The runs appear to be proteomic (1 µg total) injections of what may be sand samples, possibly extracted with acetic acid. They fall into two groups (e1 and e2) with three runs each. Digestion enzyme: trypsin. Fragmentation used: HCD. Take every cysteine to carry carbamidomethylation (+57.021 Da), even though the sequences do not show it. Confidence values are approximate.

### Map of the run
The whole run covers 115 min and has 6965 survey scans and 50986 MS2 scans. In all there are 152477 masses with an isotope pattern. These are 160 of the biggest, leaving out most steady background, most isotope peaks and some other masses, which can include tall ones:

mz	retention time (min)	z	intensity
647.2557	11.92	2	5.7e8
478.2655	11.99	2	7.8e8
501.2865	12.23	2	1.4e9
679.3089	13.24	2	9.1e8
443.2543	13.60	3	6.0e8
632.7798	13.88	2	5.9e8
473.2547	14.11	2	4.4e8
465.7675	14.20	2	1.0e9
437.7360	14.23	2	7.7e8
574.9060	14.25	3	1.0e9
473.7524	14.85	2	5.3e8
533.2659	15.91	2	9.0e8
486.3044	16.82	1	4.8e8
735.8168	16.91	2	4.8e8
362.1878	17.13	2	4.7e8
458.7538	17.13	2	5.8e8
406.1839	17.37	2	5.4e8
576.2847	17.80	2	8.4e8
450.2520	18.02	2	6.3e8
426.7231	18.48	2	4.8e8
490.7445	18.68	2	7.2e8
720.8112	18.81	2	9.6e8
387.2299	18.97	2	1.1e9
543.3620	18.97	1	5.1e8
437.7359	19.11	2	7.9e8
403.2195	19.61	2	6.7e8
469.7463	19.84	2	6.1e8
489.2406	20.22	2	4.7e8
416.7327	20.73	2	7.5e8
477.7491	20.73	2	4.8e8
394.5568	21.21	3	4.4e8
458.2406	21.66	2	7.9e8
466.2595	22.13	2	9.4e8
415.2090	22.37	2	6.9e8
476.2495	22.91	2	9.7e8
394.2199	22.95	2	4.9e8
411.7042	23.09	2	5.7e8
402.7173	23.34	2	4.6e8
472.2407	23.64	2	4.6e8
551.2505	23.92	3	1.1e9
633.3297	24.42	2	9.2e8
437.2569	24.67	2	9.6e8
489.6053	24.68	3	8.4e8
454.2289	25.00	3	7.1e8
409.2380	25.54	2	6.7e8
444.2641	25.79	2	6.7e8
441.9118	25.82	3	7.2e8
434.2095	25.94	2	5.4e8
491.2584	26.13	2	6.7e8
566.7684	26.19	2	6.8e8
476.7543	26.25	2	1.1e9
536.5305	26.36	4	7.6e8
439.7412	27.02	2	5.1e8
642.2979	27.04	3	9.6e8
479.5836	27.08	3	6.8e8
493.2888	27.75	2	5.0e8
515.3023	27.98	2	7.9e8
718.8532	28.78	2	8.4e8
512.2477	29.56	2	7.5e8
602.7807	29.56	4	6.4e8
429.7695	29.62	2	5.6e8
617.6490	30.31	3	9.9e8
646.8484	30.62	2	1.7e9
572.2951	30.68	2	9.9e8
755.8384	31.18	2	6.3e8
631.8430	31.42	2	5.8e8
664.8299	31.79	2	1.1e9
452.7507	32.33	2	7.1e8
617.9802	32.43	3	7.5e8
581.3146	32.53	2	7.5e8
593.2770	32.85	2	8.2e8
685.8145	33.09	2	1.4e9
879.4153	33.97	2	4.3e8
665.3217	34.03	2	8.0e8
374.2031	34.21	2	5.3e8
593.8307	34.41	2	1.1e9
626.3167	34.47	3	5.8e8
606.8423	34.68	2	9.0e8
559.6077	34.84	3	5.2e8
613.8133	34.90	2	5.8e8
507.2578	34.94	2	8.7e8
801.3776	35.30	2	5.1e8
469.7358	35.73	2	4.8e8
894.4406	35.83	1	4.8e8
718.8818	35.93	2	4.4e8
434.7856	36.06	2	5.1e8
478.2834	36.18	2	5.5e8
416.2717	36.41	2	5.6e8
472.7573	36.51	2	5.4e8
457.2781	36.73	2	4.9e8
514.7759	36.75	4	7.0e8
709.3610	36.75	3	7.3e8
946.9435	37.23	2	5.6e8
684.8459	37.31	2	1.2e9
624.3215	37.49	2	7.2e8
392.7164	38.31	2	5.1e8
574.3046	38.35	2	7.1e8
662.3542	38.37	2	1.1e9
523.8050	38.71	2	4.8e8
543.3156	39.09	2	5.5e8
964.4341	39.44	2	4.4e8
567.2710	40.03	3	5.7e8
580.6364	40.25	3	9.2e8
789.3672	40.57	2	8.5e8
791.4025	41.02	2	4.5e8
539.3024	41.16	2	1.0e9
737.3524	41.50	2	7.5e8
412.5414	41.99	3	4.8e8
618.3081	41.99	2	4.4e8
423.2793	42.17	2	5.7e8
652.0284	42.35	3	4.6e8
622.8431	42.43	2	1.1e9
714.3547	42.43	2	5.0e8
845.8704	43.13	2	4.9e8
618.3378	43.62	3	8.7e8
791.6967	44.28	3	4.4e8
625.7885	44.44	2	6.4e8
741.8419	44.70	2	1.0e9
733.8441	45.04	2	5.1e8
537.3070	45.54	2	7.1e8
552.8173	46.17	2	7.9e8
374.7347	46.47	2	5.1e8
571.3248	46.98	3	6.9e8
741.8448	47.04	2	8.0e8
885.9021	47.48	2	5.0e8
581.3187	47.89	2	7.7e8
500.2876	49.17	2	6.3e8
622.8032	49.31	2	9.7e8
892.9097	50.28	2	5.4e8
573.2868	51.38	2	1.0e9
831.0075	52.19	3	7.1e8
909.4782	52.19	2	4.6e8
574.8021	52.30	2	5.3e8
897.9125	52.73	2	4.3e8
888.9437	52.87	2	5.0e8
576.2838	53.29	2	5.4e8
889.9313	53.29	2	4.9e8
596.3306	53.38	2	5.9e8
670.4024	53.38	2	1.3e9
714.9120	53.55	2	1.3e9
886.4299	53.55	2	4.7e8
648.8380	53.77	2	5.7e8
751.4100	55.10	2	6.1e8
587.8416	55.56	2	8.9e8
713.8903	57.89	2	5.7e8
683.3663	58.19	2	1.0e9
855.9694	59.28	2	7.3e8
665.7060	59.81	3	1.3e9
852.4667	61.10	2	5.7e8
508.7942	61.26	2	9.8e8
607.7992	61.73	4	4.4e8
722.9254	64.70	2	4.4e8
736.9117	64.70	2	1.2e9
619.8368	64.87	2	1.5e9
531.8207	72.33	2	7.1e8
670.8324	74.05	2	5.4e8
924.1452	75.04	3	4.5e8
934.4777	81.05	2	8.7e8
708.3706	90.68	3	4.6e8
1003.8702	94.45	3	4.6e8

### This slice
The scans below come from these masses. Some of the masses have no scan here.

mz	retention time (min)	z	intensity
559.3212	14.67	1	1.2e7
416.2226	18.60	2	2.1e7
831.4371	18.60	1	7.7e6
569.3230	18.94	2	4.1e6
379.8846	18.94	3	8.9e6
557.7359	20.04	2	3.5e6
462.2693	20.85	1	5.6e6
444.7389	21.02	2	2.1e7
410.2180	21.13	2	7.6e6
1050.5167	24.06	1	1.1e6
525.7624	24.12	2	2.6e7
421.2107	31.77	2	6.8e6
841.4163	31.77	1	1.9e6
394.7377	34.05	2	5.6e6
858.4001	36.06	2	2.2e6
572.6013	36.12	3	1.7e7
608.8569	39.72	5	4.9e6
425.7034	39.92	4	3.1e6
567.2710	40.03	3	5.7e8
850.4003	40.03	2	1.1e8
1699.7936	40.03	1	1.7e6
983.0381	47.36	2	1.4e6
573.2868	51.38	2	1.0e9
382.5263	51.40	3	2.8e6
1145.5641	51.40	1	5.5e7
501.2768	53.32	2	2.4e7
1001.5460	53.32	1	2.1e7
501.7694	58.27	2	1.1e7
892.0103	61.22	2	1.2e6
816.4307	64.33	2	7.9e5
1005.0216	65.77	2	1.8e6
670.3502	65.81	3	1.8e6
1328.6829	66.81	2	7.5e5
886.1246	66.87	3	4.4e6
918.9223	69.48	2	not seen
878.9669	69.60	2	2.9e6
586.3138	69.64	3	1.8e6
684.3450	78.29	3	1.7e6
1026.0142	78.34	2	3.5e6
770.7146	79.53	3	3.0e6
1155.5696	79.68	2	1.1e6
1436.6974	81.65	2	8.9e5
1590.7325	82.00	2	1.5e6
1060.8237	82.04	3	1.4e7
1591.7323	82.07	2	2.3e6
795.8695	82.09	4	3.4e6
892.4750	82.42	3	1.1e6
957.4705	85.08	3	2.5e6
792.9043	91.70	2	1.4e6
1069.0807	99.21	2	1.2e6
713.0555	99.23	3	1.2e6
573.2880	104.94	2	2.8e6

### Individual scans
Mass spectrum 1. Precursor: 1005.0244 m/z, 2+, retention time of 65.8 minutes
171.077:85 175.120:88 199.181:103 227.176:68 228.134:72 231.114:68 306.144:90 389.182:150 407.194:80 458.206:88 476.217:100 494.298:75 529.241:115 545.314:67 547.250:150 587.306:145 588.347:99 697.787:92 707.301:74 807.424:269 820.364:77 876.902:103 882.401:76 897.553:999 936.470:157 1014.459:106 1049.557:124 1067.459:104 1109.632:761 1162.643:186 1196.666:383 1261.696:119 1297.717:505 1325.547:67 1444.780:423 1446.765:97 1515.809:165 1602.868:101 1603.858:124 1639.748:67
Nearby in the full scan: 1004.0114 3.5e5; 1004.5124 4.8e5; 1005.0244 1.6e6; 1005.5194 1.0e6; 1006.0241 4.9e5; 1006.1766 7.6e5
Possible identities:
- SAFTSAFTSPDPIVASAALR [99%]
Peak labels: 175.12 y1, 306.14 b3, 389.18 b4-H2O, 407.19 b4, 476.22 b5-H2O, 547.25 b6-H2O, 588.35 y6, 882.40 b9-H2O, 897.55 y9, 1109.63 y11, 1196.67 y12, 1297.72 y13, 1444.78 y14, 1515.81 y15, 1602.87 y16, 1603.86 y16 M+1
Likely co-fragmented peptide: ALEAGMHGDNASGNSLNLVIIEPSETVFK/3 at m/z 1005.17, with 494.30 y4, 807.42 y7, 936.47 y8, 1049.56 y9, 1067.46 b11, 1162.64 y10

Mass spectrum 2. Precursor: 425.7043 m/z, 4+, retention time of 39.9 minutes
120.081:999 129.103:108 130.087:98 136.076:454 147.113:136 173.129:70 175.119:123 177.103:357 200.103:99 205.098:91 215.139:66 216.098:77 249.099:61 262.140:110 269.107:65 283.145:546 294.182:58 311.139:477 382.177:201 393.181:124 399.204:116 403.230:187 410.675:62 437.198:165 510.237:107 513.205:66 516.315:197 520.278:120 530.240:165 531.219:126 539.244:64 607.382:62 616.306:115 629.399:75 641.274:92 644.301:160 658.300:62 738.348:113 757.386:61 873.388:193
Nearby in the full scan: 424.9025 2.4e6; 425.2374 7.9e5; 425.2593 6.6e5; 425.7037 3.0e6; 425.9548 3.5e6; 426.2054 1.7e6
Possible identities:
- YFAQIGFSQQHMDK [99%]
Peak labels: 120.08 immonium F, 129.10 y1-H2O, 130.09 y1-NH3, 136.08 immonium Y, 147.11 y1, 177.10 int(GF-CO), 200.10 int(AQ), 205.10 int(GF), 216.10 int(SQ), 262.14 y2, 269.11 int(HM), 283.15 a2, 311.14 b2, 382.18 b3, 393.18 y3, 437.20 y7 2+, 510.24 b4, 530.24 y4, 539.24 y9 2+, 641.27 y5-NH3, 658.30 y5, 873.39 y7

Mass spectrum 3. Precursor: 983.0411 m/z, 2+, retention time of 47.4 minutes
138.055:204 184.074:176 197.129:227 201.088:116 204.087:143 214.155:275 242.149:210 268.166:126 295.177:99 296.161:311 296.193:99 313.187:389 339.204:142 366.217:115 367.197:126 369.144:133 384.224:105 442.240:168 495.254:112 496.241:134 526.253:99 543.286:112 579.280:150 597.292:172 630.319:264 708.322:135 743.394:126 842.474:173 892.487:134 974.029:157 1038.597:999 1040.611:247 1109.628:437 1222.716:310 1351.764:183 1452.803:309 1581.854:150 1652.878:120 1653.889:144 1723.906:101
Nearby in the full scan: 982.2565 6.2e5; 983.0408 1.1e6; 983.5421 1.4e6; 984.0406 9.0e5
Possible identities:
- QLAAETELAPVVLSTSHAK [99%]
Peak labels: 197.13 int(PV), 201.09 int(AE), 214.16 a2, 242.15 b2, 268.17 int(APV), 295.18 b3-H2O, 296.16 b3-NH3, 313.19 b3, 366.22 b4-H2O, 367.20 b4-NH3, 384.22 b4, 442.24 y4, 495.25 b5-H2O, 496.24 b5-NH3, 526.25 y5-NH3, 543.29 y5, 597.29 b6-NH3, 630.32 y6, 743.39 y7, 842.47 y8, 974.03 prec-H2O 2+, 1038.60 y10, 1109.63 y11, 1222.72 y12, 1351.76 y13, 1452.80 y14, 1581.85 y15, 1652.88 y16, 1653.89 y16 M+1, 1723.91 y17

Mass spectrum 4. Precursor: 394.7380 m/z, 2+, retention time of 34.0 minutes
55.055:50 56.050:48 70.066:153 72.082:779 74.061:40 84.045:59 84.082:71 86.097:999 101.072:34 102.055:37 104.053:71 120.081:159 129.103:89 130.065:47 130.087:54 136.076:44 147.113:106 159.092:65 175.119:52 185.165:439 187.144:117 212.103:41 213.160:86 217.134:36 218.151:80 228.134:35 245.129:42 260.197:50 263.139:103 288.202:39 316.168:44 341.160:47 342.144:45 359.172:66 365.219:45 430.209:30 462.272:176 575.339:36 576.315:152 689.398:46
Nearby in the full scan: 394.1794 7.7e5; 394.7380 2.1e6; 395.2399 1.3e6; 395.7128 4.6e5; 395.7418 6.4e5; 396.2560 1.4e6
Possible identities:
- VINPFAK [99%]
Peak labels: 70.07 immonium P, 72.08 immonium V, 84.08 immonium K-NH3, 86.10 immonium L/I, 120.08 immonium F, 129.10 y1-H2O, 130.09 y1-NH3, 147.11 y1, 185.17 a2, 212.10 int(NP), 213.16 b2, 217.13 int(PF-CO), 218.15 y2, 228.13 int(IN), 245.13 int(PF), 316.17 int(PFA), 359.17 int(NPF), 365.22 y3, 430.21 int(NPFA), 462.27 y4, 576.32 y5, 689.40 y6

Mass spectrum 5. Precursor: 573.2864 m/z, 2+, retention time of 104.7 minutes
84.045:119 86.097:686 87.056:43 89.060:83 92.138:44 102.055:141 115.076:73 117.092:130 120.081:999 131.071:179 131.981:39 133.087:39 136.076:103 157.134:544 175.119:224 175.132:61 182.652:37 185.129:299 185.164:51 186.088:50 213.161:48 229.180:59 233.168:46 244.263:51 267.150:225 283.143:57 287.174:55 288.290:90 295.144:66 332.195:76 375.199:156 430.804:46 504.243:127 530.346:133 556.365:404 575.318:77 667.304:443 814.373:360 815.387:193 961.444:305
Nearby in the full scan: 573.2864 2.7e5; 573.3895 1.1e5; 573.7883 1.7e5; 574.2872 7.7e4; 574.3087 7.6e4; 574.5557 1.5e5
Possible identities:
- ALFFYEAER [99%]
Peak labels: 84.05 immonium E-H2O, 86.10 immonium L/I, 102.06 immonium E, 120.08 immonium F, 136.08 immonium Y, 157.13 a2, 175.12 y1, 185.13 b2, 267.15 int(FF-CO), 295.14 int(FF), 332.20 b3, 375.20 y3, 504.24 y4, 667.30 y5, 814.37 y6, 961.44 y7

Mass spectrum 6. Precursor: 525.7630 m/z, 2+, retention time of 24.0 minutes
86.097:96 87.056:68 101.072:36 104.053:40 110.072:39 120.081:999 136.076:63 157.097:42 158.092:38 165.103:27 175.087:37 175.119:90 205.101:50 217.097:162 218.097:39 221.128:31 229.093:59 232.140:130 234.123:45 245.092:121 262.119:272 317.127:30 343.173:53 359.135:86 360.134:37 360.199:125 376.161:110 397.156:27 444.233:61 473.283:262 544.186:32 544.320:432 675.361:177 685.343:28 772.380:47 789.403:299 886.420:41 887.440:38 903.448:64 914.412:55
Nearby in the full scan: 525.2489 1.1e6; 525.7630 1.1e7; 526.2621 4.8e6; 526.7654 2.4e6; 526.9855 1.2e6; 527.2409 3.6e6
Possible identities:
- FNNMALQGR [99%]
Peak labels: 86.10 immonium L/I, 87.06 immonium N, 101.07 immonium Q, 104.05 immonium M, 120.08 immonium F, 158.09 y1-NH3, 175.12 y1, 229.09 int(NN), 232.14 y2, 234.12 a2, 245.09 b2-NH3, 262.12 b2, 317.13 int(NMA), 343.17 y3-NH3, 359.14 b3-NH3, 360.13 int(NNM), 360.20 y3, 376.16 b3, 473.28 y4, 544.32 y5, 675.36 y6, 772.38 y7-NH3, 789.40 y7, 886.42 y8-NH3, 903.45 y8

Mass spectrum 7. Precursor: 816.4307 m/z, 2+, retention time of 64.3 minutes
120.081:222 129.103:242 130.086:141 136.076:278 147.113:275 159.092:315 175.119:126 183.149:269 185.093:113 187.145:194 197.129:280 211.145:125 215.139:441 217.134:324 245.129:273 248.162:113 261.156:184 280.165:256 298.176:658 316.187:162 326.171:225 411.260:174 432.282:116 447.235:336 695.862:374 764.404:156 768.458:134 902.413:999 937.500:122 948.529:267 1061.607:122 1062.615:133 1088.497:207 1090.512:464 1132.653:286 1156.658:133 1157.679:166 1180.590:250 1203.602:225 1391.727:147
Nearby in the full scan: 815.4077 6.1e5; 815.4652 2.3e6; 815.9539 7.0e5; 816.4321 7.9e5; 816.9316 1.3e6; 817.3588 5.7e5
Possible identities:
- LTTLLGNMQNVWNK [99%]
Peak labels: 129.10 y1-H2O, 130.09 y1-NH3, 147.11 y1, 159.09 immonium W, 187.15 a2, 197.13 b2-H2O, 215.14 b2, 261.16 y2, 298.18 b3-H2O, 316.19 b3, 411.26 b4-H2O, 447.24 y3, 902.41 y7-NH3, 1090.51 y9, 1203.60 y10

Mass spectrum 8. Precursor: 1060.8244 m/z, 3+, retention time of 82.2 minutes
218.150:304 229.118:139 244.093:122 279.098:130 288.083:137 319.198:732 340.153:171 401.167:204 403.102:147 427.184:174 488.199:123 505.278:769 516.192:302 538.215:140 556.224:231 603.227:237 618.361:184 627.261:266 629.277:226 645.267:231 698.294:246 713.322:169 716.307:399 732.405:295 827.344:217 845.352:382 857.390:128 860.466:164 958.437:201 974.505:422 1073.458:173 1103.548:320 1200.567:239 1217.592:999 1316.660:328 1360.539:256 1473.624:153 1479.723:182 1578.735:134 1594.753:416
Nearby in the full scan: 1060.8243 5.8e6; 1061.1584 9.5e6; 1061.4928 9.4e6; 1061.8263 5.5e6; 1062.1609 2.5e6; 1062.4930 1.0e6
Possible identities:
- EIDSEAAELDGDDLIDYVNENQNLWTAK [99%]
Peak labels: 218.15 y2, 229.12 int(ID), 244.09 int(NE), 279.10 int(DY), 288.08 int(DGD), 319.20 y3, 340.15 b3-H2O, 401.17 int(EAAE), 427.18 b4-H2O, 505.28 y4, 556.22 b5-H2O, 618.36 y5, 627.26 b6-H2O, 645.27 b6, 698.29 b7-H2O, 716.31 b7, 732.41 y6, 827.34 b8-H2O, 845.35 b8, 860.47 y7, 958.44 b9, 974.51 y8, 1073.46 b10, 1103.55 y9, 1200.57 y10-NH3, 1217.59 y10, 1316.66 y11, 1360.54 b13, 1473.62 b14, 1479.72 y12, 1594.75 y13

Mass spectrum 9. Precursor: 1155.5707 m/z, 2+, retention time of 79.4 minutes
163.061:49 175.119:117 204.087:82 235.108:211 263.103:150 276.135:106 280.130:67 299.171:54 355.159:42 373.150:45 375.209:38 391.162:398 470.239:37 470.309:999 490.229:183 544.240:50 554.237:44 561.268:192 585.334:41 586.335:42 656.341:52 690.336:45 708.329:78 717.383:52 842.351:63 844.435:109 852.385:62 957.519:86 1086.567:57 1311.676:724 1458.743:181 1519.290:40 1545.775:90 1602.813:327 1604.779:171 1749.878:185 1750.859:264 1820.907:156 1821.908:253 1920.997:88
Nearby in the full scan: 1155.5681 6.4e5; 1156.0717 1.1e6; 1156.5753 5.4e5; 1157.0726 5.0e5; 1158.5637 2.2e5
Possible identities:
- DFQVAFGSFPQELQMDPVVR [99%]
Peak labels: 175.12 y1, 235.11 a2, 263.10 b2, 276.14 int(FQ), 299.17 int(QVA), 355.16 int(PQE), 373.15 b3-H2O, 391.16 b3, 470.31 y4, 490.23 b4, 544.24 b5-NH3, 561.27 b5, 585.33 y5, 656.34 y11 2+, 708.33 b6, 844.44 y7, 852.39 b8, 957.52 y8, 1086.57 y9, 1311.68 y11, 1458.74 y12, 1545.78 y13, 1749.88 y15, 1820.91 y16, 1821.91 y16 M+1

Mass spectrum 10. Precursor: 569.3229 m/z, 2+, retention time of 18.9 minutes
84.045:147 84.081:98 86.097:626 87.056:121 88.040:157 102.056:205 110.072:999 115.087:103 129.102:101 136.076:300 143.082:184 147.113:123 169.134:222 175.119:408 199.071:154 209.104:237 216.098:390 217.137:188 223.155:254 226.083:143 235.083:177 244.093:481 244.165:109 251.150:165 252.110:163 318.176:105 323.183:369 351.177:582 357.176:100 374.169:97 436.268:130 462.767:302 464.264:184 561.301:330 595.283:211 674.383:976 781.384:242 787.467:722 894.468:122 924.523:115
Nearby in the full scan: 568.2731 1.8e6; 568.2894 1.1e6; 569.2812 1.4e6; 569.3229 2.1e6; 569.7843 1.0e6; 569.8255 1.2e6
Possible identities:
- AAAHILAVSER [99%]
Peak labels: 84.05 immonium E-H2O, 86.10 immonium L/I, 102.06 immonium E, 110.07 immonium H, 115.09 a2, 143.08 b2, 175.12 y1, 209.10 int(AH), 223.16 int(HI-CO), 251.15 int(HI), 323.18 a4, 351.18 b4, 374.17 y3-NH3, 436.27 a5, 462.77 y8 2+, 464.26 b5, 561.30 y5, 674.38 y6, 787.47 y7, 924.52 y8

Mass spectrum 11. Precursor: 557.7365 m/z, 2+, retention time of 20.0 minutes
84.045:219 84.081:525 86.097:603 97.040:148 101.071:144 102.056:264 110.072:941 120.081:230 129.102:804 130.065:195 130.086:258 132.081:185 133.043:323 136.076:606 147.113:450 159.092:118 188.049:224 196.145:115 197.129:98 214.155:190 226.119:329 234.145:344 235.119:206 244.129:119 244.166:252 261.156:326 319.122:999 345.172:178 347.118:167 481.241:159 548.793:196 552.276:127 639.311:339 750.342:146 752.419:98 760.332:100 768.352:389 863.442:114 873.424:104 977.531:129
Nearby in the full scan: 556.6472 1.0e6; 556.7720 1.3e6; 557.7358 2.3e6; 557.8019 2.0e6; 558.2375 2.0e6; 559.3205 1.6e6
Possible identities:
- CWESAGYNK [99%]
Peak labels: 84.05 immonium E-H2O, 84.08 immonium K-NH3, 102.06 immonium E, 129.10 y1-H2O, 130.09 y1-NH3, 133.04 a1, 136.08 immonium Y, 147.11 y1, 159.09 immonium W, 244.13 y2-NH3, 261.16 y2, 319.12 a2, 347.12 b2, 481.24 y4, 552.28 y5, 639.31 y6, 750.34 y7-H2O, 768.35 y7

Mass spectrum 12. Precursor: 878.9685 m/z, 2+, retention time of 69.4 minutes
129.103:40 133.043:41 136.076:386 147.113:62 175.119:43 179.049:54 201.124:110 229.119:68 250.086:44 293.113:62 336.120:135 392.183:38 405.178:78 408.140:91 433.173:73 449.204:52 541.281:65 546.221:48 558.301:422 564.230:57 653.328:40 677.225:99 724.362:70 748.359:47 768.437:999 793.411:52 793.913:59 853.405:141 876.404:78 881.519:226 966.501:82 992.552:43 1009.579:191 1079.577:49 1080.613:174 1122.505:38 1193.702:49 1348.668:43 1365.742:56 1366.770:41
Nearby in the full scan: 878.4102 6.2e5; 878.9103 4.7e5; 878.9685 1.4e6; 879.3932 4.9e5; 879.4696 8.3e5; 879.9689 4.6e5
Possible identities:
- DLYGDLAQIPIPTQGR [99%]
Peak labels: 136.08 immonium Y, 175.12 y1, 201.12 a2, 229.12 b2, 336.12 int(YGD), 392.18 b3, 449.20 b4, 541.28 y5-NH3, 546.22 b5-H2O, 558.30 y5, 564.23 b5, 748.36 b7, 768.44 y7, 876.40 b8, 881.52 y8, 992.55 y9-NH3, 1009.58 y9, 1080.61 y10, 1193.70 y11, 1365.74 y13

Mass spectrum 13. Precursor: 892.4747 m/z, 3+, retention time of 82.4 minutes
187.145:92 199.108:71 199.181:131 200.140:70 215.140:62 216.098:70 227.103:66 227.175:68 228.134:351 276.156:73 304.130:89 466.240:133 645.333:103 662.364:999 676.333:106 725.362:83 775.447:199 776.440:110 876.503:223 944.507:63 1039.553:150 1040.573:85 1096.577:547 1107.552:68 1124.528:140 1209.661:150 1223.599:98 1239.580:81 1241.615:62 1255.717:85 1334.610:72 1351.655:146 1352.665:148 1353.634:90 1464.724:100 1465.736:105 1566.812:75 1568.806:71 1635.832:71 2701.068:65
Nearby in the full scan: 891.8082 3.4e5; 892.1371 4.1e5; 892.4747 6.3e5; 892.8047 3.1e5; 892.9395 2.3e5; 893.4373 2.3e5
Possible identities:
- ININTIDSHVDEILGYTLPVGSFR picked at isotope +2 [90%]
Peak labels: 187.15 int(TI-CO), 199.18 int(IL-CO), 200.14 a2, 215.14 int(TI), 216.10 int(NT), 227.18 int(IL), 228.13 b2, 466.24 y4, 645.33 y6-NH3, 662.36 y6, 676.33 b12 2+, 775.45 y7, 876.50 y8, 1039.55 y9, 1096.58 y10, 1209.66 y11, 1241.62 b23-NH3 2+, 1334.61 b12-NH3, 1351.66 b12, 1352.67 b12 M+1, 1464.72 b13, 1465.74 b13 M+1, 1566.81 y14

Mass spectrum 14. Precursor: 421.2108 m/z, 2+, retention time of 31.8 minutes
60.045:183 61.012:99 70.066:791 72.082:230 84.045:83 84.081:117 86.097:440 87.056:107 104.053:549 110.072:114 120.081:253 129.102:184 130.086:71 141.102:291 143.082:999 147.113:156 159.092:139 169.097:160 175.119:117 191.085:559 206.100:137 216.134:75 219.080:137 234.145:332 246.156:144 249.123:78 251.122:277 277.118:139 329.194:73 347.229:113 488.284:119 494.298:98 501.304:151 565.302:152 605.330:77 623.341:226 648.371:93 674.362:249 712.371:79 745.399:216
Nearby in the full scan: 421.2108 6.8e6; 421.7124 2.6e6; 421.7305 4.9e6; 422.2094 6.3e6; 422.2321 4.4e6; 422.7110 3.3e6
Possible identities:
- SMEFLSK [99%]
Peak labels: 60.05 a1, 84.05 immonium E-H2O, 84.08 immonium K-NH3, 86.10 immonium L/I, 104.05 immonium M, 120.08 immonium F, 129.10 y1-H2O, 130.09 y1-NH3, 147.11 y1, 191.09 a2, 216.13 y2-H2O, 219.08 b2, 234.15 y2, 347.23 y3, 494.30 y4, 605.33 y5-H2O, 623.34 y5

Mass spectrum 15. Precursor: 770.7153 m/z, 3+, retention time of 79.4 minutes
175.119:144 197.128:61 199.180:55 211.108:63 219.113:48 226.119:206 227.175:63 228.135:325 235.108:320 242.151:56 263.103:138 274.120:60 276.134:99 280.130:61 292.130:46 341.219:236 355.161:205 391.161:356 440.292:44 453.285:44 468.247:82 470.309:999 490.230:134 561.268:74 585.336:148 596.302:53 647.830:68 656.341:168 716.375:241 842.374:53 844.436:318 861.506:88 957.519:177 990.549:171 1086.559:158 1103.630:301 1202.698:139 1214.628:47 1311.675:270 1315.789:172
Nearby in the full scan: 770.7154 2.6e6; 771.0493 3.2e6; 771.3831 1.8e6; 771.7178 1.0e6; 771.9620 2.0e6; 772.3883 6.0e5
Same neutral mass as scan 9, in a different charge state and at about the same time. The peaks in common include that scan's y1, y4, y5, y7, y8, y9, y11 and y11 2+.
Possible identities:
- DFQVAFGSFPQELQMDPVVR [99%]
Peak labels: 175.12 y1, 197.13 int(PV), 219.11 int(AF), 226.12 int(PQ), 228.14 int(QV), 235.11 a2, 242.15 int(LQ), 263.10 b2, 274.12 int(FGS-H2O), 276.13 int(FQ), 292.13 int(FGS), 355.16 int(PQE), 391.16 b3, 453.29 y4-NH3, 468.25 int(PQEL), 470.31 y4, 490.23 b4, 561.27 b5, 585.34 y5, 596.30 int(PQELQ), 647.83 y11-NH3 2+, 656.34 y11 2+, 716.38 y6, 844.44 y7, 957.52 y8, 1086.56 y9, 1214.63 y10, 1311.68 y11

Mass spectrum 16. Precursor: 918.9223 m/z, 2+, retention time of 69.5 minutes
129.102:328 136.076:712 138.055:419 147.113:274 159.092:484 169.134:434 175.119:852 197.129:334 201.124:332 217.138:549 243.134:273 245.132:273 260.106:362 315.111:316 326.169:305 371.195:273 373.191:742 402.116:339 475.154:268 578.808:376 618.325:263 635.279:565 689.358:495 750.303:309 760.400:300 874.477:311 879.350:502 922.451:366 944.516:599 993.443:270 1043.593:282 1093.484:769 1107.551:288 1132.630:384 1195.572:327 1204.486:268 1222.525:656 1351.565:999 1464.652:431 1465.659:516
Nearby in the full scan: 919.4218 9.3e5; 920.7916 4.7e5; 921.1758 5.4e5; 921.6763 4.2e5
Possible identities:
- IMQLEETIEDMEEAR [99%]
Peak labels: 175.12 y1, 217.14 a2, 245.13 b2, 371.20 int(QLE), 373.19 b3, 635.28 y5, 750.30 y6, 879.35 y7, 1093.48 y9, 1222.53 y10, 1351.57 y11, 1464.65 y12, 1465.66 y12 M+1

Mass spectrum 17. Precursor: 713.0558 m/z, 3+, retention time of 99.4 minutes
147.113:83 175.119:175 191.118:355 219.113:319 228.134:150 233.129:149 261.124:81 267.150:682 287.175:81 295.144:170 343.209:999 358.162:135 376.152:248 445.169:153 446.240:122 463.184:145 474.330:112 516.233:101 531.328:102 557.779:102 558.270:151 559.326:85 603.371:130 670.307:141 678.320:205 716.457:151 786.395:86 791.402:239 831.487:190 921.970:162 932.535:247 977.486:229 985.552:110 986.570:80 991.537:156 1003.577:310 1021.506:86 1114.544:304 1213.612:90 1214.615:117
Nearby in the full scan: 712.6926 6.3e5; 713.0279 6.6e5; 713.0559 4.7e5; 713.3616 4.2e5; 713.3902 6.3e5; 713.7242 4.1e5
Possible identities:
- AFIGGLPYDSIATDIETILK [99%]
Peak labels: 147.11 y1, 191.12 a2, 219.11 b2, 228.13 int(IGG), 358.16 int(DIE), 376.15 int(PYD), 446.24 b5, 463.18 int(PYDS), 474.33 y4, 531.33 a6, 559.33 b6, 603.37 y5, 716.46 y6, 831.49 y7, 932.54 y8, 985.55 y9-H2O, 1003.58 y9, 1021.51 b10
Likely co-fragmented peptide: FFSAIEDIVHWLGYDPAR/3 at m/z 712.69, with 175.12 y1, 295.14 b2, 343.21 y3, 678.32 y6, 791.40 y7, 977.49 y8, 1114.54 y9, 1213.61 y10

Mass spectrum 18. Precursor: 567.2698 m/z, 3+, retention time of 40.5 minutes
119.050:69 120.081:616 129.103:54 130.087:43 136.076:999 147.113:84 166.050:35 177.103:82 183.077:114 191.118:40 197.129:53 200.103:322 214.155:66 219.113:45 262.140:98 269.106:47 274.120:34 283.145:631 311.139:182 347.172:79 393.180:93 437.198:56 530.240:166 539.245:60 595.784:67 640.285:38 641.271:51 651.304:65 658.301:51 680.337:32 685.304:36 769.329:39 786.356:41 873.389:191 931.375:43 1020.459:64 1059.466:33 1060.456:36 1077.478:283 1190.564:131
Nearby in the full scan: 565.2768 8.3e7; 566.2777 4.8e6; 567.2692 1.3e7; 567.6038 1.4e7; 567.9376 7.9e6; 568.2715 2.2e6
Same neutral mass as scan 2, at another charge. Shared peaks include that scan's y1, y2, y3, y4, y5, y7, y7 2+ and y9 2+.
Possible identities:
- YFAQIGFSQQHMDK [99%]
Peak labels: 120.08 immonium F, 129.10 y1-H2O, 130.09 y1-NH3, 136.08 immonium Y, 147.11 y1, 191.12 int(FA-CO), 200.10 int(AQ), 219.11 int(FA), 262.14 y2, 269.11 int(HM), 283.15 a2, 311.14 b2, 347.17 int(FAQ), 393.18 y3, 437.20 y7 2+, 530.24 y4, 539.25 y9 2+, 595.78 y10 2+, 640.29 y5-H2O, 641.27 y5-NH3, 651.30 y11-NH3 2+, 658.30 y5, 680.34 b6, 769.33 y6-NH3, 786.36 y6, 873.39 y7, 1020.46 y8, 1059.47 y9-H2O, 1060.46 y9-NH3, 1077.48 y9, 1190.56 y10

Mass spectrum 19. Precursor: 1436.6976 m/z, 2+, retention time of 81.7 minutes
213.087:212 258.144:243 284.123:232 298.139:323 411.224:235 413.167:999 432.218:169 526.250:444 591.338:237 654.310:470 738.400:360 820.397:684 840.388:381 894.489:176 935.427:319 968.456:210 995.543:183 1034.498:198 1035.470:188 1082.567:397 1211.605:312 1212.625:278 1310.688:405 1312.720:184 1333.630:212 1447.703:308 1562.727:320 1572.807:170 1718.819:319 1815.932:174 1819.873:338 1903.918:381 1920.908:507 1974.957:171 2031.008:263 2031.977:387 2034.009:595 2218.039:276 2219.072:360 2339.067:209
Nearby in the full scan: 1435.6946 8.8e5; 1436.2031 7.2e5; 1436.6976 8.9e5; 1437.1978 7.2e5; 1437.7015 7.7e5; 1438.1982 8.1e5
Possible identities:
- DPAEIQWGASGADYVVESTGVFTTIEK picked at isotope +2 [99%]
Peak labels: 213.09 b2, 258.14 y2-H2O, 284.12 b3, 298.14 int(PAE), 411.22 int(PAEI), 413.17 b4, 526.25 b5, 591.34 y5, 654.31 b6, 738.40 y6, 840.39 b7, 894.49 y8, 968.46 b9, 995.54 y9, 1082.57 y10, 1211.61 y11, 1310.69 y12, 1572.81 y14, 1815.93 y17, 2031.01 y20

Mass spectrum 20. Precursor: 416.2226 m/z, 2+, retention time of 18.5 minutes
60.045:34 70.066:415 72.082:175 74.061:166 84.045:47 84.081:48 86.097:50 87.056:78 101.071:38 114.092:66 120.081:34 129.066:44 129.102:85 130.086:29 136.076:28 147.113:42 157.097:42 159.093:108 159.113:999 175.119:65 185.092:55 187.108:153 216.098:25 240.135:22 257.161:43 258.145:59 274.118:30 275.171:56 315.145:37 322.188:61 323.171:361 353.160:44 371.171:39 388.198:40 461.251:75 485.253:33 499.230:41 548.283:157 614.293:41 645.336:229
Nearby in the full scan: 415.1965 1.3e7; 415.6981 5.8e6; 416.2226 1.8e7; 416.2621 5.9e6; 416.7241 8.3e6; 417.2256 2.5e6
Possible identities:
- SVPSWQK [99%]
Peak labels: 60.05 a1, 70.07 immonium P, 72.08 immonium V, 84.05 immonium Q-NH3, 84.08 immonium K-NH3, 101.07 immonium Q, 129.10 y1-H2O, 130.09 y1-NH3, 147.11 y1, 157.10 int(PS-CO), 159.09 immonium W, 159.11 a2, 185.09 int(PS), 187.11 b2, 257.16 y2-H2O, 258.15 y2-NH3, 274.12 int(SW), 275.17 y2, 315.15 int(WQ), 323.17 y5 2+, 353.16 int(PSW-H2O), 371.17 int(PSW), 461.25 y3, 499.23 int(PSWQ), 548.28 y4, 645.34 y5

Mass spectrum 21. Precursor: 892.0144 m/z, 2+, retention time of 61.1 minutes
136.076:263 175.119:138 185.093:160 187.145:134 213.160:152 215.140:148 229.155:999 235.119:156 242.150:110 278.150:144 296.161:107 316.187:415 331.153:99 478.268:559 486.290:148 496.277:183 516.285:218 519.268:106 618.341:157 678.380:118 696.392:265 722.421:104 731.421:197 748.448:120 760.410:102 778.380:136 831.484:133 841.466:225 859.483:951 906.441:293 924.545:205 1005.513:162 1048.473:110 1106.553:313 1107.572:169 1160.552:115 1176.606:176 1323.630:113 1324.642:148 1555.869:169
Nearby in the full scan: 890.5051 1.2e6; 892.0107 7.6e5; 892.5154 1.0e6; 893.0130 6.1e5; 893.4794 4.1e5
Possible identities:
- HPNAVVLQPPTVTISPL [90%]
Peak labels: 185.09 int(SP), 187.15 int(TI-CO), 213.16 int(VL), 215.14 int(TI), 229.16 y2, 235.12 b2, 242.15 int(LQ), 278.15 int(PPT-H2O), 296.16 int(PPT), 316.19 y3, 331.15 b3-H2O, 496.28 int(PPTVT), 519.27 b5, 618.34 b6, 731.42 b7, 831.48 a8, 841.47 b8-H2O, 859.48 b8, 924.55 y9

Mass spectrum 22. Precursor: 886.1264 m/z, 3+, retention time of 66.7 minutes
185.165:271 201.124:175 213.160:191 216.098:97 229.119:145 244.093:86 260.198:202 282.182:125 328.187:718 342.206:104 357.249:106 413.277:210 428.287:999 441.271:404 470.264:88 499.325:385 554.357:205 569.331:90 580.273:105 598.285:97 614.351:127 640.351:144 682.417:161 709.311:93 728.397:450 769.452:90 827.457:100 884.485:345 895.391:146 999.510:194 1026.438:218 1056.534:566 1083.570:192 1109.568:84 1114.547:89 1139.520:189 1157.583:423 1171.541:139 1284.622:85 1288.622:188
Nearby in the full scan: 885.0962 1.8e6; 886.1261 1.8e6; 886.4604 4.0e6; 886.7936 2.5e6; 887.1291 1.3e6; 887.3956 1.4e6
Possible identities:
- IVDILQSQGEITAMTGDGVNDAPALK [99%]
Peak labels: 185.17 a2, 201.12 int(DI-CO), 213.16 b2, 216.10 int(QS), 229.12 int(DI), 260.20 y2, 282.18 int(PAL), 328.19 b3, 413.28 a4, 428.29 y4, 441.27 b4, 470.26 int(DILQ), 499.33 y5, 554.36 b5, 614.35 y6, 682.42 b6, 728.40 y7, 769.45 b7, 827.46 y8, 884.49 y9, 999.51 y10, 1056.53 y11, 1083.57 b10, 1157.58 y12, 1288.62 y13

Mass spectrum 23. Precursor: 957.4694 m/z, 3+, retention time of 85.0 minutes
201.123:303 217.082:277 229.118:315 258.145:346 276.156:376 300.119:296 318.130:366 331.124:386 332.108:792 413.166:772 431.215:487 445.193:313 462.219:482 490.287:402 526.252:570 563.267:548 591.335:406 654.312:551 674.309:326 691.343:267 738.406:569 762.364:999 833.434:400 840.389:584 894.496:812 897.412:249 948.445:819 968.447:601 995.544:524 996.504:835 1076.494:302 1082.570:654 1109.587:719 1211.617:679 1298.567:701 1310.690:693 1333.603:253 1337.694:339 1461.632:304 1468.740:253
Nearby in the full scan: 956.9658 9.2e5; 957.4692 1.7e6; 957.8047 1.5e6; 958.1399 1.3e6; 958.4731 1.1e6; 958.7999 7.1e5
Possible identities:
- DPAEIQWGASGADYVVESTGVFTTIEK [99%]
Peak labels: 201.12 int(VE-CO), 217.08 int(ES), 229.12 int(VE), 258.15 y2-H2O, 276.16 y2, 300.12 int(EST-H2O), 318.13 int(EST), 331.12 int(SGAD), 413.17 b4, 490.29 y4, 526.25 b5, 591.34 y5, 654.31 b6, 738.41 y6, 840.39 b7, 894.50 y8, 897.41 b8, 968.45 b9, 995.54 y9, 1082.57 y10, 1211.62 y11, 1298.57 b13, 1310.69 y12, 1461.63 b14

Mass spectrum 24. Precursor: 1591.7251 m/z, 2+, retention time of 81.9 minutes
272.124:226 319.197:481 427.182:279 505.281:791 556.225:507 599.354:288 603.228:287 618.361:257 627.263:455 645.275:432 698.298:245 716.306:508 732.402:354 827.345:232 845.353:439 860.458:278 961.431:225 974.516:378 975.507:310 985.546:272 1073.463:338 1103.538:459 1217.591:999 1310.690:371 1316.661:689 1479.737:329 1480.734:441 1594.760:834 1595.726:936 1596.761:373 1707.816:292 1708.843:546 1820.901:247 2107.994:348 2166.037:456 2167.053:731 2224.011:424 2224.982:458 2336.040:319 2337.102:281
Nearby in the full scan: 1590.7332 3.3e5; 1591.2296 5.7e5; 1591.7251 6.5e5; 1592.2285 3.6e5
Possible identities:
- EIDSEAAELDGDDLIDYVNENQNLWTAK picked at isotope +2 [90%]
Peak labels: 272.12 int(EAA), 319.20 y3, 427.18 b4-H2O, 505.28 y4, 556.23 b5-H2O, 618.36 y5, 627.26 b6-H2O, 645.28 b6, 698.30 b7-H2O, 716.31 b7, 732.40 y6, 827.35 b8-H2O, 845.35 b8, 860.46 y7, 974.52 y8, 1073.46 b10, 1103.54 y9, 1217.59 y10, 1316.66 y11, 1479.74 y12, 1480.73 y12 M+1, 1594.76 y13, 1707.82 y14, 1820.90 y15, 2107.99 y18

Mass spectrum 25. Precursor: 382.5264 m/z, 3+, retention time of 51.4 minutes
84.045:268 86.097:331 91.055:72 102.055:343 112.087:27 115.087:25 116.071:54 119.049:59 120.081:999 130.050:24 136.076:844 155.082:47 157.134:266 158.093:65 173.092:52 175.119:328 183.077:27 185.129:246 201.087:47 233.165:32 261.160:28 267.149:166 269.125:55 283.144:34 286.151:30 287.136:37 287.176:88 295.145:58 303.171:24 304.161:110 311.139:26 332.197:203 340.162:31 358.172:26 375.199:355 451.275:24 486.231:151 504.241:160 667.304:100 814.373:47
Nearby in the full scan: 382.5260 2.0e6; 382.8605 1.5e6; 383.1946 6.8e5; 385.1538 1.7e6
The same neutral mass as scan 5, in a different charge state, but 53 min earlier. Shared peaks include that scan's b2, b3, y1, y3, y4, y5 and y6.
Possible identities:
- ALFFYEAER [99%]
Peak labels: 84.05 immonium E-H2O, 86.10 immonium L/I, 102.06 immonium E, 112.09 immonium R-NH3, 120.08 immonium F, 136.08 immonium Y, 157.13 a2, 158.09 y1-NH3, 173.09 int(EA-CO), 175.12 y1, 183.08 int(EA-H2O), 185.13 b2, 201.09 int(EA), 233.17 int(LF-CO), 261.16 int(LF), 267.15 int(FF-CO), 283.14 int(FY-CO), 286.15 y2-H2O, 287.14 y2-NH3, 295.15 int(FF), 304.16 y2, 311.14 int(FY), 332.20 b3, 358.17 y3-NH3, 375.20 y3, 486.23 y4-H2O, 504.24 y4, 667.30 y5, 814.37 y6

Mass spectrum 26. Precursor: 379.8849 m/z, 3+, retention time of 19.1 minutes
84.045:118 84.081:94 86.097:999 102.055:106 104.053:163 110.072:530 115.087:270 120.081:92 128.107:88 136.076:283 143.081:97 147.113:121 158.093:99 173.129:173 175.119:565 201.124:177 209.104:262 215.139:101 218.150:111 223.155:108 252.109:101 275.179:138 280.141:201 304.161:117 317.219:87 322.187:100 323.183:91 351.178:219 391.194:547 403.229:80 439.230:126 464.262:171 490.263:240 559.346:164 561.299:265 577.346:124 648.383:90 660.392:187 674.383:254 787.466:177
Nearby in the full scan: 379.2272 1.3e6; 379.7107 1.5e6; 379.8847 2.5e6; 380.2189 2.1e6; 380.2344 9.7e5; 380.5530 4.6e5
The same neutral mass as scan 10, in a different charge state and at about the same time. The peaks in common include scan 10's b2, b4, b5, y1, y5, y6 and y7.
Possible identities:
- AAAHILAVSER [99%]
Peak labels: 84.05 immonium E-H2O, 86.10 immonium L/I, 102.06 immonium E, 110.07 immonium H, 115.09 a2, 143.08 b2, 158.09 y1-NH3, 175.12 y1, 209.10 int(AH), 280.14 int(AAH), 304.16 y2, 322.19 int(AHI), 323.18 a4, 351.18 b4, 391.19 y3, 464.26 b5, 490.26 y4, 561.30 y5, 577.35 b6, 648.38 b7, 674.38 y6, 787.47 y7

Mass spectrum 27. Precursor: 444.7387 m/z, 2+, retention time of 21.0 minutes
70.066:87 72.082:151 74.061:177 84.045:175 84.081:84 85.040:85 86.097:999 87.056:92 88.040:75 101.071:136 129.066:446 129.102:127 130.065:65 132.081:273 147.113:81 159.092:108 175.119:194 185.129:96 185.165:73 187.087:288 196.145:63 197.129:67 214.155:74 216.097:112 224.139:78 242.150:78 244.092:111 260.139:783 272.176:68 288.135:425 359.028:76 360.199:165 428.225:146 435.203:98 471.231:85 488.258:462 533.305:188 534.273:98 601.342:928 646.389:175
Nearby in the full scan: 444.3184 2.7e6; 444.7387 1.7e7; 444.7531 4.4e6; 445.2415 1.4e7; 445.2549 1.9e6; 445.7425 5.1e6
Possible identities:
- TWIQANR [95%]
Peak labels: 74.06 a1, 84.05 immonium Q-NH3, 86.10 immonium L/I, 87.06 immonium N, 101.07 immonium Q, 159.09 immonium W, 175.12 y1, 214.16 int(IQ-CO), 242.15 int(IQ), 260.14 a2, 288.14 b2, 360.20 y3, 471.23 y4-NH3, 488.26 y4, 601.34 y5

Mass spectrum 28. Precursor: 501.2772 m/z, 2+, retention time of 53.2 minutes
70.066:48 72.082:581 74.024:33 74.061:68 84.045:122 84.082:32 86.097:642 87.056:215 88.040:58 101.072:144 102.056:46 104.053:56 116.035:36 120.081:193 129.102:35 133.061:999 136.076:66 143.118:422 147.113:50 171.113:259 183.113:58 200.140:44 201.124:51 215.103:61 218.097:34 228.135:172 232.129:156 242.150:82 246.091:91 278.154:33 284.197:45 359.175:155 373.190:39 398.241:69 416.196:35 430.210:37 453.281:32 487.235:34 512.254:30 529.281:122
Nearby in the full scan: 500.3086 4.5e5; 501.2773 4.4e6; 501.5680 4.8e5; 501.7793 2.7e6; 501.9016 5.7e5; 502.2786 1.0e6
Possible identities:
- AVINMLQVN [99%]
Peak labels: 72.08 immonium V, 84.05 immonium Q-NH3, 86.10 immonium L/I, 87.06 immonium N, 101.07 immonium Q, 104.05 immonium M, 116.04 y1-NH3, 133.06 y1, 143.12 a2, 171.11 b2, 200.14 int(IN-CO), 215.10 y2-NH3, 218.10 int(NM-CO), 228.14 int(IN), 232.13 y2, 242.15 int(LQ), 246.09 int(NM), 284.20 b3, 359.18 int(INM), 373.19 int(MLQ), 398.24 b4, 487.24 int(NMLQ), 512.25 b5-NH3, 529.28 b5

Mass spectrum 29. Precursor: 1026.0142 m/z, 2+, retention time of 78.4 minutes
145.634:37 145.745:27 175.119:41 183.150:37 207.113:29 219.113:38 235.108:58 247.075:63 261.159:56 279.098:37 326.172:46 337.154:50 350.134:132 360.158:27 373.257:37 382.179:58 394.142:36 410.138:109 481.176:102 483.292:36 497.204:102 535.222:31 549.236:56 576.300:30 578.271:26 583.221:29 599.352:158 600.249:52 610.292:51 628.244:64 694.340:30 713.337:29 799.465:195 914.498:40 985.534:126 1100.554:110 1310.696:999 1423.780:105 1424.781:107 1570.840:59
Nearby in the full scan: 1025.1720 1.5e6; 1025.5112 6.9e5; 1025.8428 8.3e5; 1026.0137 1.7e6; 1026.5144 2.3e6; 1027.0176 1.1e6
Possible identities:
- MDYAFLPIDADSIPEVVR [99%]
Peak labels: 175.12 y1, 207.11 int(YA-CO), 219.11 int(AF), 235.11 int(YA), 247.08 b2, 261.16 int(FL), 279.10 int(DY), 326.17 int(PID), 350.13 int(DYA), 373.26 y3, 382.18 int(YAF), 410.14 b3, 481.18 b4, 497.20 int(DYAF), 599.35 y5, 600.25 a5, 628.24 b5, 799.47 y7, 914.50 y8, 985.53 y9, 1100.55 y10, 1310.70 y12, 1423.78 y13, 1424.78 y13 M+1, 1570.84 y14

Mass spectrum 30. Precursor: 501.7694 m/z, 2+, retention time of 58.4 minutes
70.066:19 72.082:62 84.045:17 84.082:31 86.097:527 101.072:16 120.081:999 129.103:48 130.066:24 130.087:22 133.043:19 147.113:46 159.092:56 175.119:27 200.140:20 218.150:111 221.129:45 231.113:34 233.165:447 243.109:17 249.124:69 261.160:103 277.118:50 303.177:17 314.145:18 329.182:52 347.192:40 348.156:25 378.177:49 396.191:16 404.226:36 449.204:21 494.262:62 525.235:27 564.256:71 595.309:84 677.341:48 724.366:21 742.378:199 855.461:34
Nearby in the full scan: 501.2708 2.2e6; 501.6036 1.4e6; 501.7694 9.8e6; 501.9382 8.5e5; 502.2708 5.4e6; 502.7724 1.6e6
Possible identities:
- FLFTFEAK [99%]
Peak labels: 84.05 immonium E-H2O, 84.08 immonium K-NH3, 86.10 immonium L/I, 120.08 immonium F, 129.10 y1-H2O, 130.09 y1-NH3, 147.11 y1, 200.14 y2-H2O, 218.15 y2, 221.13 int(FT-CO), 231.11 int(FT-H2O), 233.17 a2, 249.12 int(FT), 261.16 b2, 277.12 int(FE), 329.18 y3-H2O, 347.19 y3, 348.16 int(FEA), 396.19 int(FTF), 449.20 int(TFEA), 494.26 y4, 525.24 int(FTFE), 595.31 y5, 724.37 y6-H2O, 742.38 y6, 855.46 y7

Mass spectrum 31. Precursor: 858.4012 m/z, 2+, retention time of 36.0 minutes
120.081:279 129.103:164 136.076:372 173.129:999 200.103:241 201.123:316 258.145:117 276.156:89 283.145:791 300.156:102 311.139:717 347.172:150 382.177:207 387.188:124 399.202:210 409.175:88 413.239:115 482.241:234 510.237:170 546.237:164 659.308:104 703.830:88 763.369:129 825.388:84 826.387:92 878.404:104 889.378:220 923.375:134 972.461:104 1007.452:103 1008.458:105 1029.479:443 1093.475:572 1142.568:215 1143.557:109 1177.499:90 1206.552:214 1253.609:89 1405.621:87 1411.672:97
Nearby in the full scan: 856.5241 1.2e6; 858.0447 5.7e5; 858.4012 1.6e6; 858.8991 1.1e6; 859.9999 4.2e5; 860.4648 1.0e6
Compared with scan 2, the neutral mass is about 16.00 Da heavier. Recurring here: scan 2's b2, b3 and b4. Shifted by that mass: scan 2's y3 to 409.18, y4 to 546.24, y7 to 889.38.
Possible identities:
- YFAQIGFSQQHM[+15.9949]DK [99%]
Peak labels: 120.08 immonium F, 129.10 y1-H2O, 136.08 immonium Y, 200.10 int(AQ), 283.15 a2, 311.14 b2, 347.17 int(FAQ), 382.18 b3, 409.18 y3, 482.24 a4, 510.24 b4, 546.24 y4, 659.31 y11-NH3 2+, 825.39 y7-CH4SO, 889.38 y7, 972.46 y8-CH4SO, 1029.48 y9-CH4SO, 1093.48 y9, 1142.57 y10-CH4SO, 1206.55 y10

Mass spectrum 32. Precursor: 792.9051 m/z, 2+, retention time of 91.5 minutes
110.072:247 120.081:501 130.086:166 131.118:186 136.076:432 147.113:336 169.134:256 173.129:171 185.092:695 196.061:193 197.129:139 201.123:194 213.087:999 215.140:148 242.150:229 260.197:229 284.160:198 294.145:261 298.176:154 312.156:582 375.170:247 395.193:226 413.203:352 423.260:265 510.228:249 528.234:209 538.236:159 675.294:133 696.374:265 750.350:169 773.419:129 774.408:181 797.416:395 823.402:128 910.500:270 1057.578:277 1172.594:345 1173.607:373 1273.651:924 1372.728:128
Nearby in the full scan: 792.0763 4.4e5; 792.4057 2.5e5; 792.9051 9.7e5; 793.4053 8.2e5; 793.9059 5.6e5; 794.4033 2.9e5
Possible identities:
- DPVTDFLTCLYIK [99%]
Peak labels: 120.08 immonium F, 130.09 y1-NH3, 136.08 immonium Y, 147.11 y1, 169.13 int(PV-CO), 173.13 int(VT-CO), 185.09 a2, 197.13 int(PV), 201.12 int(VT), 213.09 b2, 215.14 int(LT), 260.20 y2, 284.16 a3, 294.15 b3-H2O, 298.18 int(PVT), 312.16 b3, 375.17 int(LTC), 395.19 b4-H2O, 413.20 b4, 423.26 y3, 510.23 b5-H2O, 528.23 b5, 538.24 int(TCLY), 675.29 b6, 696.37 y5, 797.42 y6, 910.50 y7, 1057.58 y8, 1172.59 y9, 1173.61 y9 M+1, 1273.65 y10, 1372.73 y11

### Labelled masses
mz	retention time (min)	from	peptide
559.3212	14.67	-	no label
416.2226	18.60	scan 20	SVPSWQK
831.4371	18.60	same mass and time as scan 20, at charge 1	SVPSWQK
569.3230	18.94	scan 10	AAAHILAVSER
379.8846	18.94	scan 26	AAAHILAVSER
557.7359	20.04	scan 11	CWESAGYNK
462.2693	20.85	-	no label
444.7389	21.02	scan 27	TWIQANR
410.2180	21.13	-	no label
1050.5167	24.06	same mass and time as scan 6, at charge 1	FNNMALQGR
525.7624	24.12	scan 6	FNNMALQGR
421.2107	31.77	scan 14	SMEFLSK
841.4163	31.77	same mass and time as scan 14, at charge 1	SMEFLSK
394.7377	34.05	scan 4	VINPFAK
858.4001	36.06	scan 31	YFAQIGFSQQHM[+15.9949]DK
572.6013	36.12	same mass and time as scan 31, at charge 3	YFAQIGFSQQHM[+15.9949]DK
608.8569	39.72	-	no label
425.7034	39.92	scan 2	YFAQIGFSQQHMDK
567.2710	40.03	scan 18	YFAQIGFSQQHMDK
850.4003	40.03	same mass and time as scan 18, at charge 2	YFAQIGFSQQHMDK
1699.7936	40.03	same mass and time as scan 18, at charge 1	YFAQIGFSQQHMDK
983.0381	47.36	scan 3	QLAAETELAPVVLSTSHAK
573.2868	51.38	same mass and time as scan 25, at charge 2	ALFFYEAER
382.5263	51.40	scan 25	ALFFYEAER
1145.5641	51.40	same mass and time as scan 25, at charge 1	ALFFYEAER
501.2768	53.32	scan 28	AVINMLQVN
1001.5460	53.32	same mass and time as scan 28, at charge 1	AVINMLQVN
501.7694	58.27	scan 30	FLFTFEAK
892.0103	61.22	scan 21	HPNAVVLQPPTVTISPL
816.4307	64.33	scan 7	LTTLLGNMQNVWNK
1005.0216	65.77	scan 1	SAFTSAFTSPDPIVASAALR
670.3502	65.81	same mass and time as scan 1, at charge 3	SAFTSAFTSPDPIVASAALR
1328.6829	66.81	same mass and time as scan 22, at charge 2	IVDILQSQGEITAMTGDGVNDAPALK
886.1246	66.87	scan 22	IVDILQSQGEITAMTGDGVNDAPALK
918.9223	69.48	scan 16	IMQLEETIEDMEEAR
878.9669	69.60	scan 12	DLYGDLAQIPIPTQGR
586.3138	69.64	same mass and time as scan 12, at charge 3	DLYGDLAQIPIPTQGR
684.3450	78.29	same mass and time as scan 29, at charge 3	MDYAFLPIDADSIPEVVR
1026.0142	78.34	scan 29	MDYAFLPIDADSIPEVVR
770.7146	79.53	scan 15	DFQVAFGSFPQELQMDPVVR
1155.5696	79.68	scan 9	DFQVAFGSFPQELQMDPVVR
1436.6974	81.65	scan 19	DPAEIQWGASGADYVVESTGVFTTIEK picked at isotope +2
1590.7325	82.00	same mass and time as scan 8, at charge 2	EIDSEAAELDGDDLIDYVNENQNLWTAK
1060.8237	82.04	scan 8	EIDSEAAELDGDDLIDYVNENQNLWTAK
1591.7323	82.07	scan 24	EIDSEAAELDGDDLIDYVNENQNLWTAK picked at isotope +2
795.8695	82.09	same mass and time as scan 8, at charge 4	EIDSEAAELDGDDLIDYVNENQNLWTAK
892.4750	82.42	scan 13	ININTIDSHVDEILGYTLPVGSFR picked at isotope +2
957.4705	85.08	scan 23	DPAEIQWGASGADYVVESTGVFTTIEK
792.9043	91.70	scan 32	DPVTDFLTCLYIK
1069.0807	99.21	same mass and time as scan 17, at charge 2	AFIGGLPYDSIATDIETILK
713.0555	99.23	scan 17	AFIGGLPYDSIATDIETILK
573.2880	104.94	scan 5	ALFFYEAER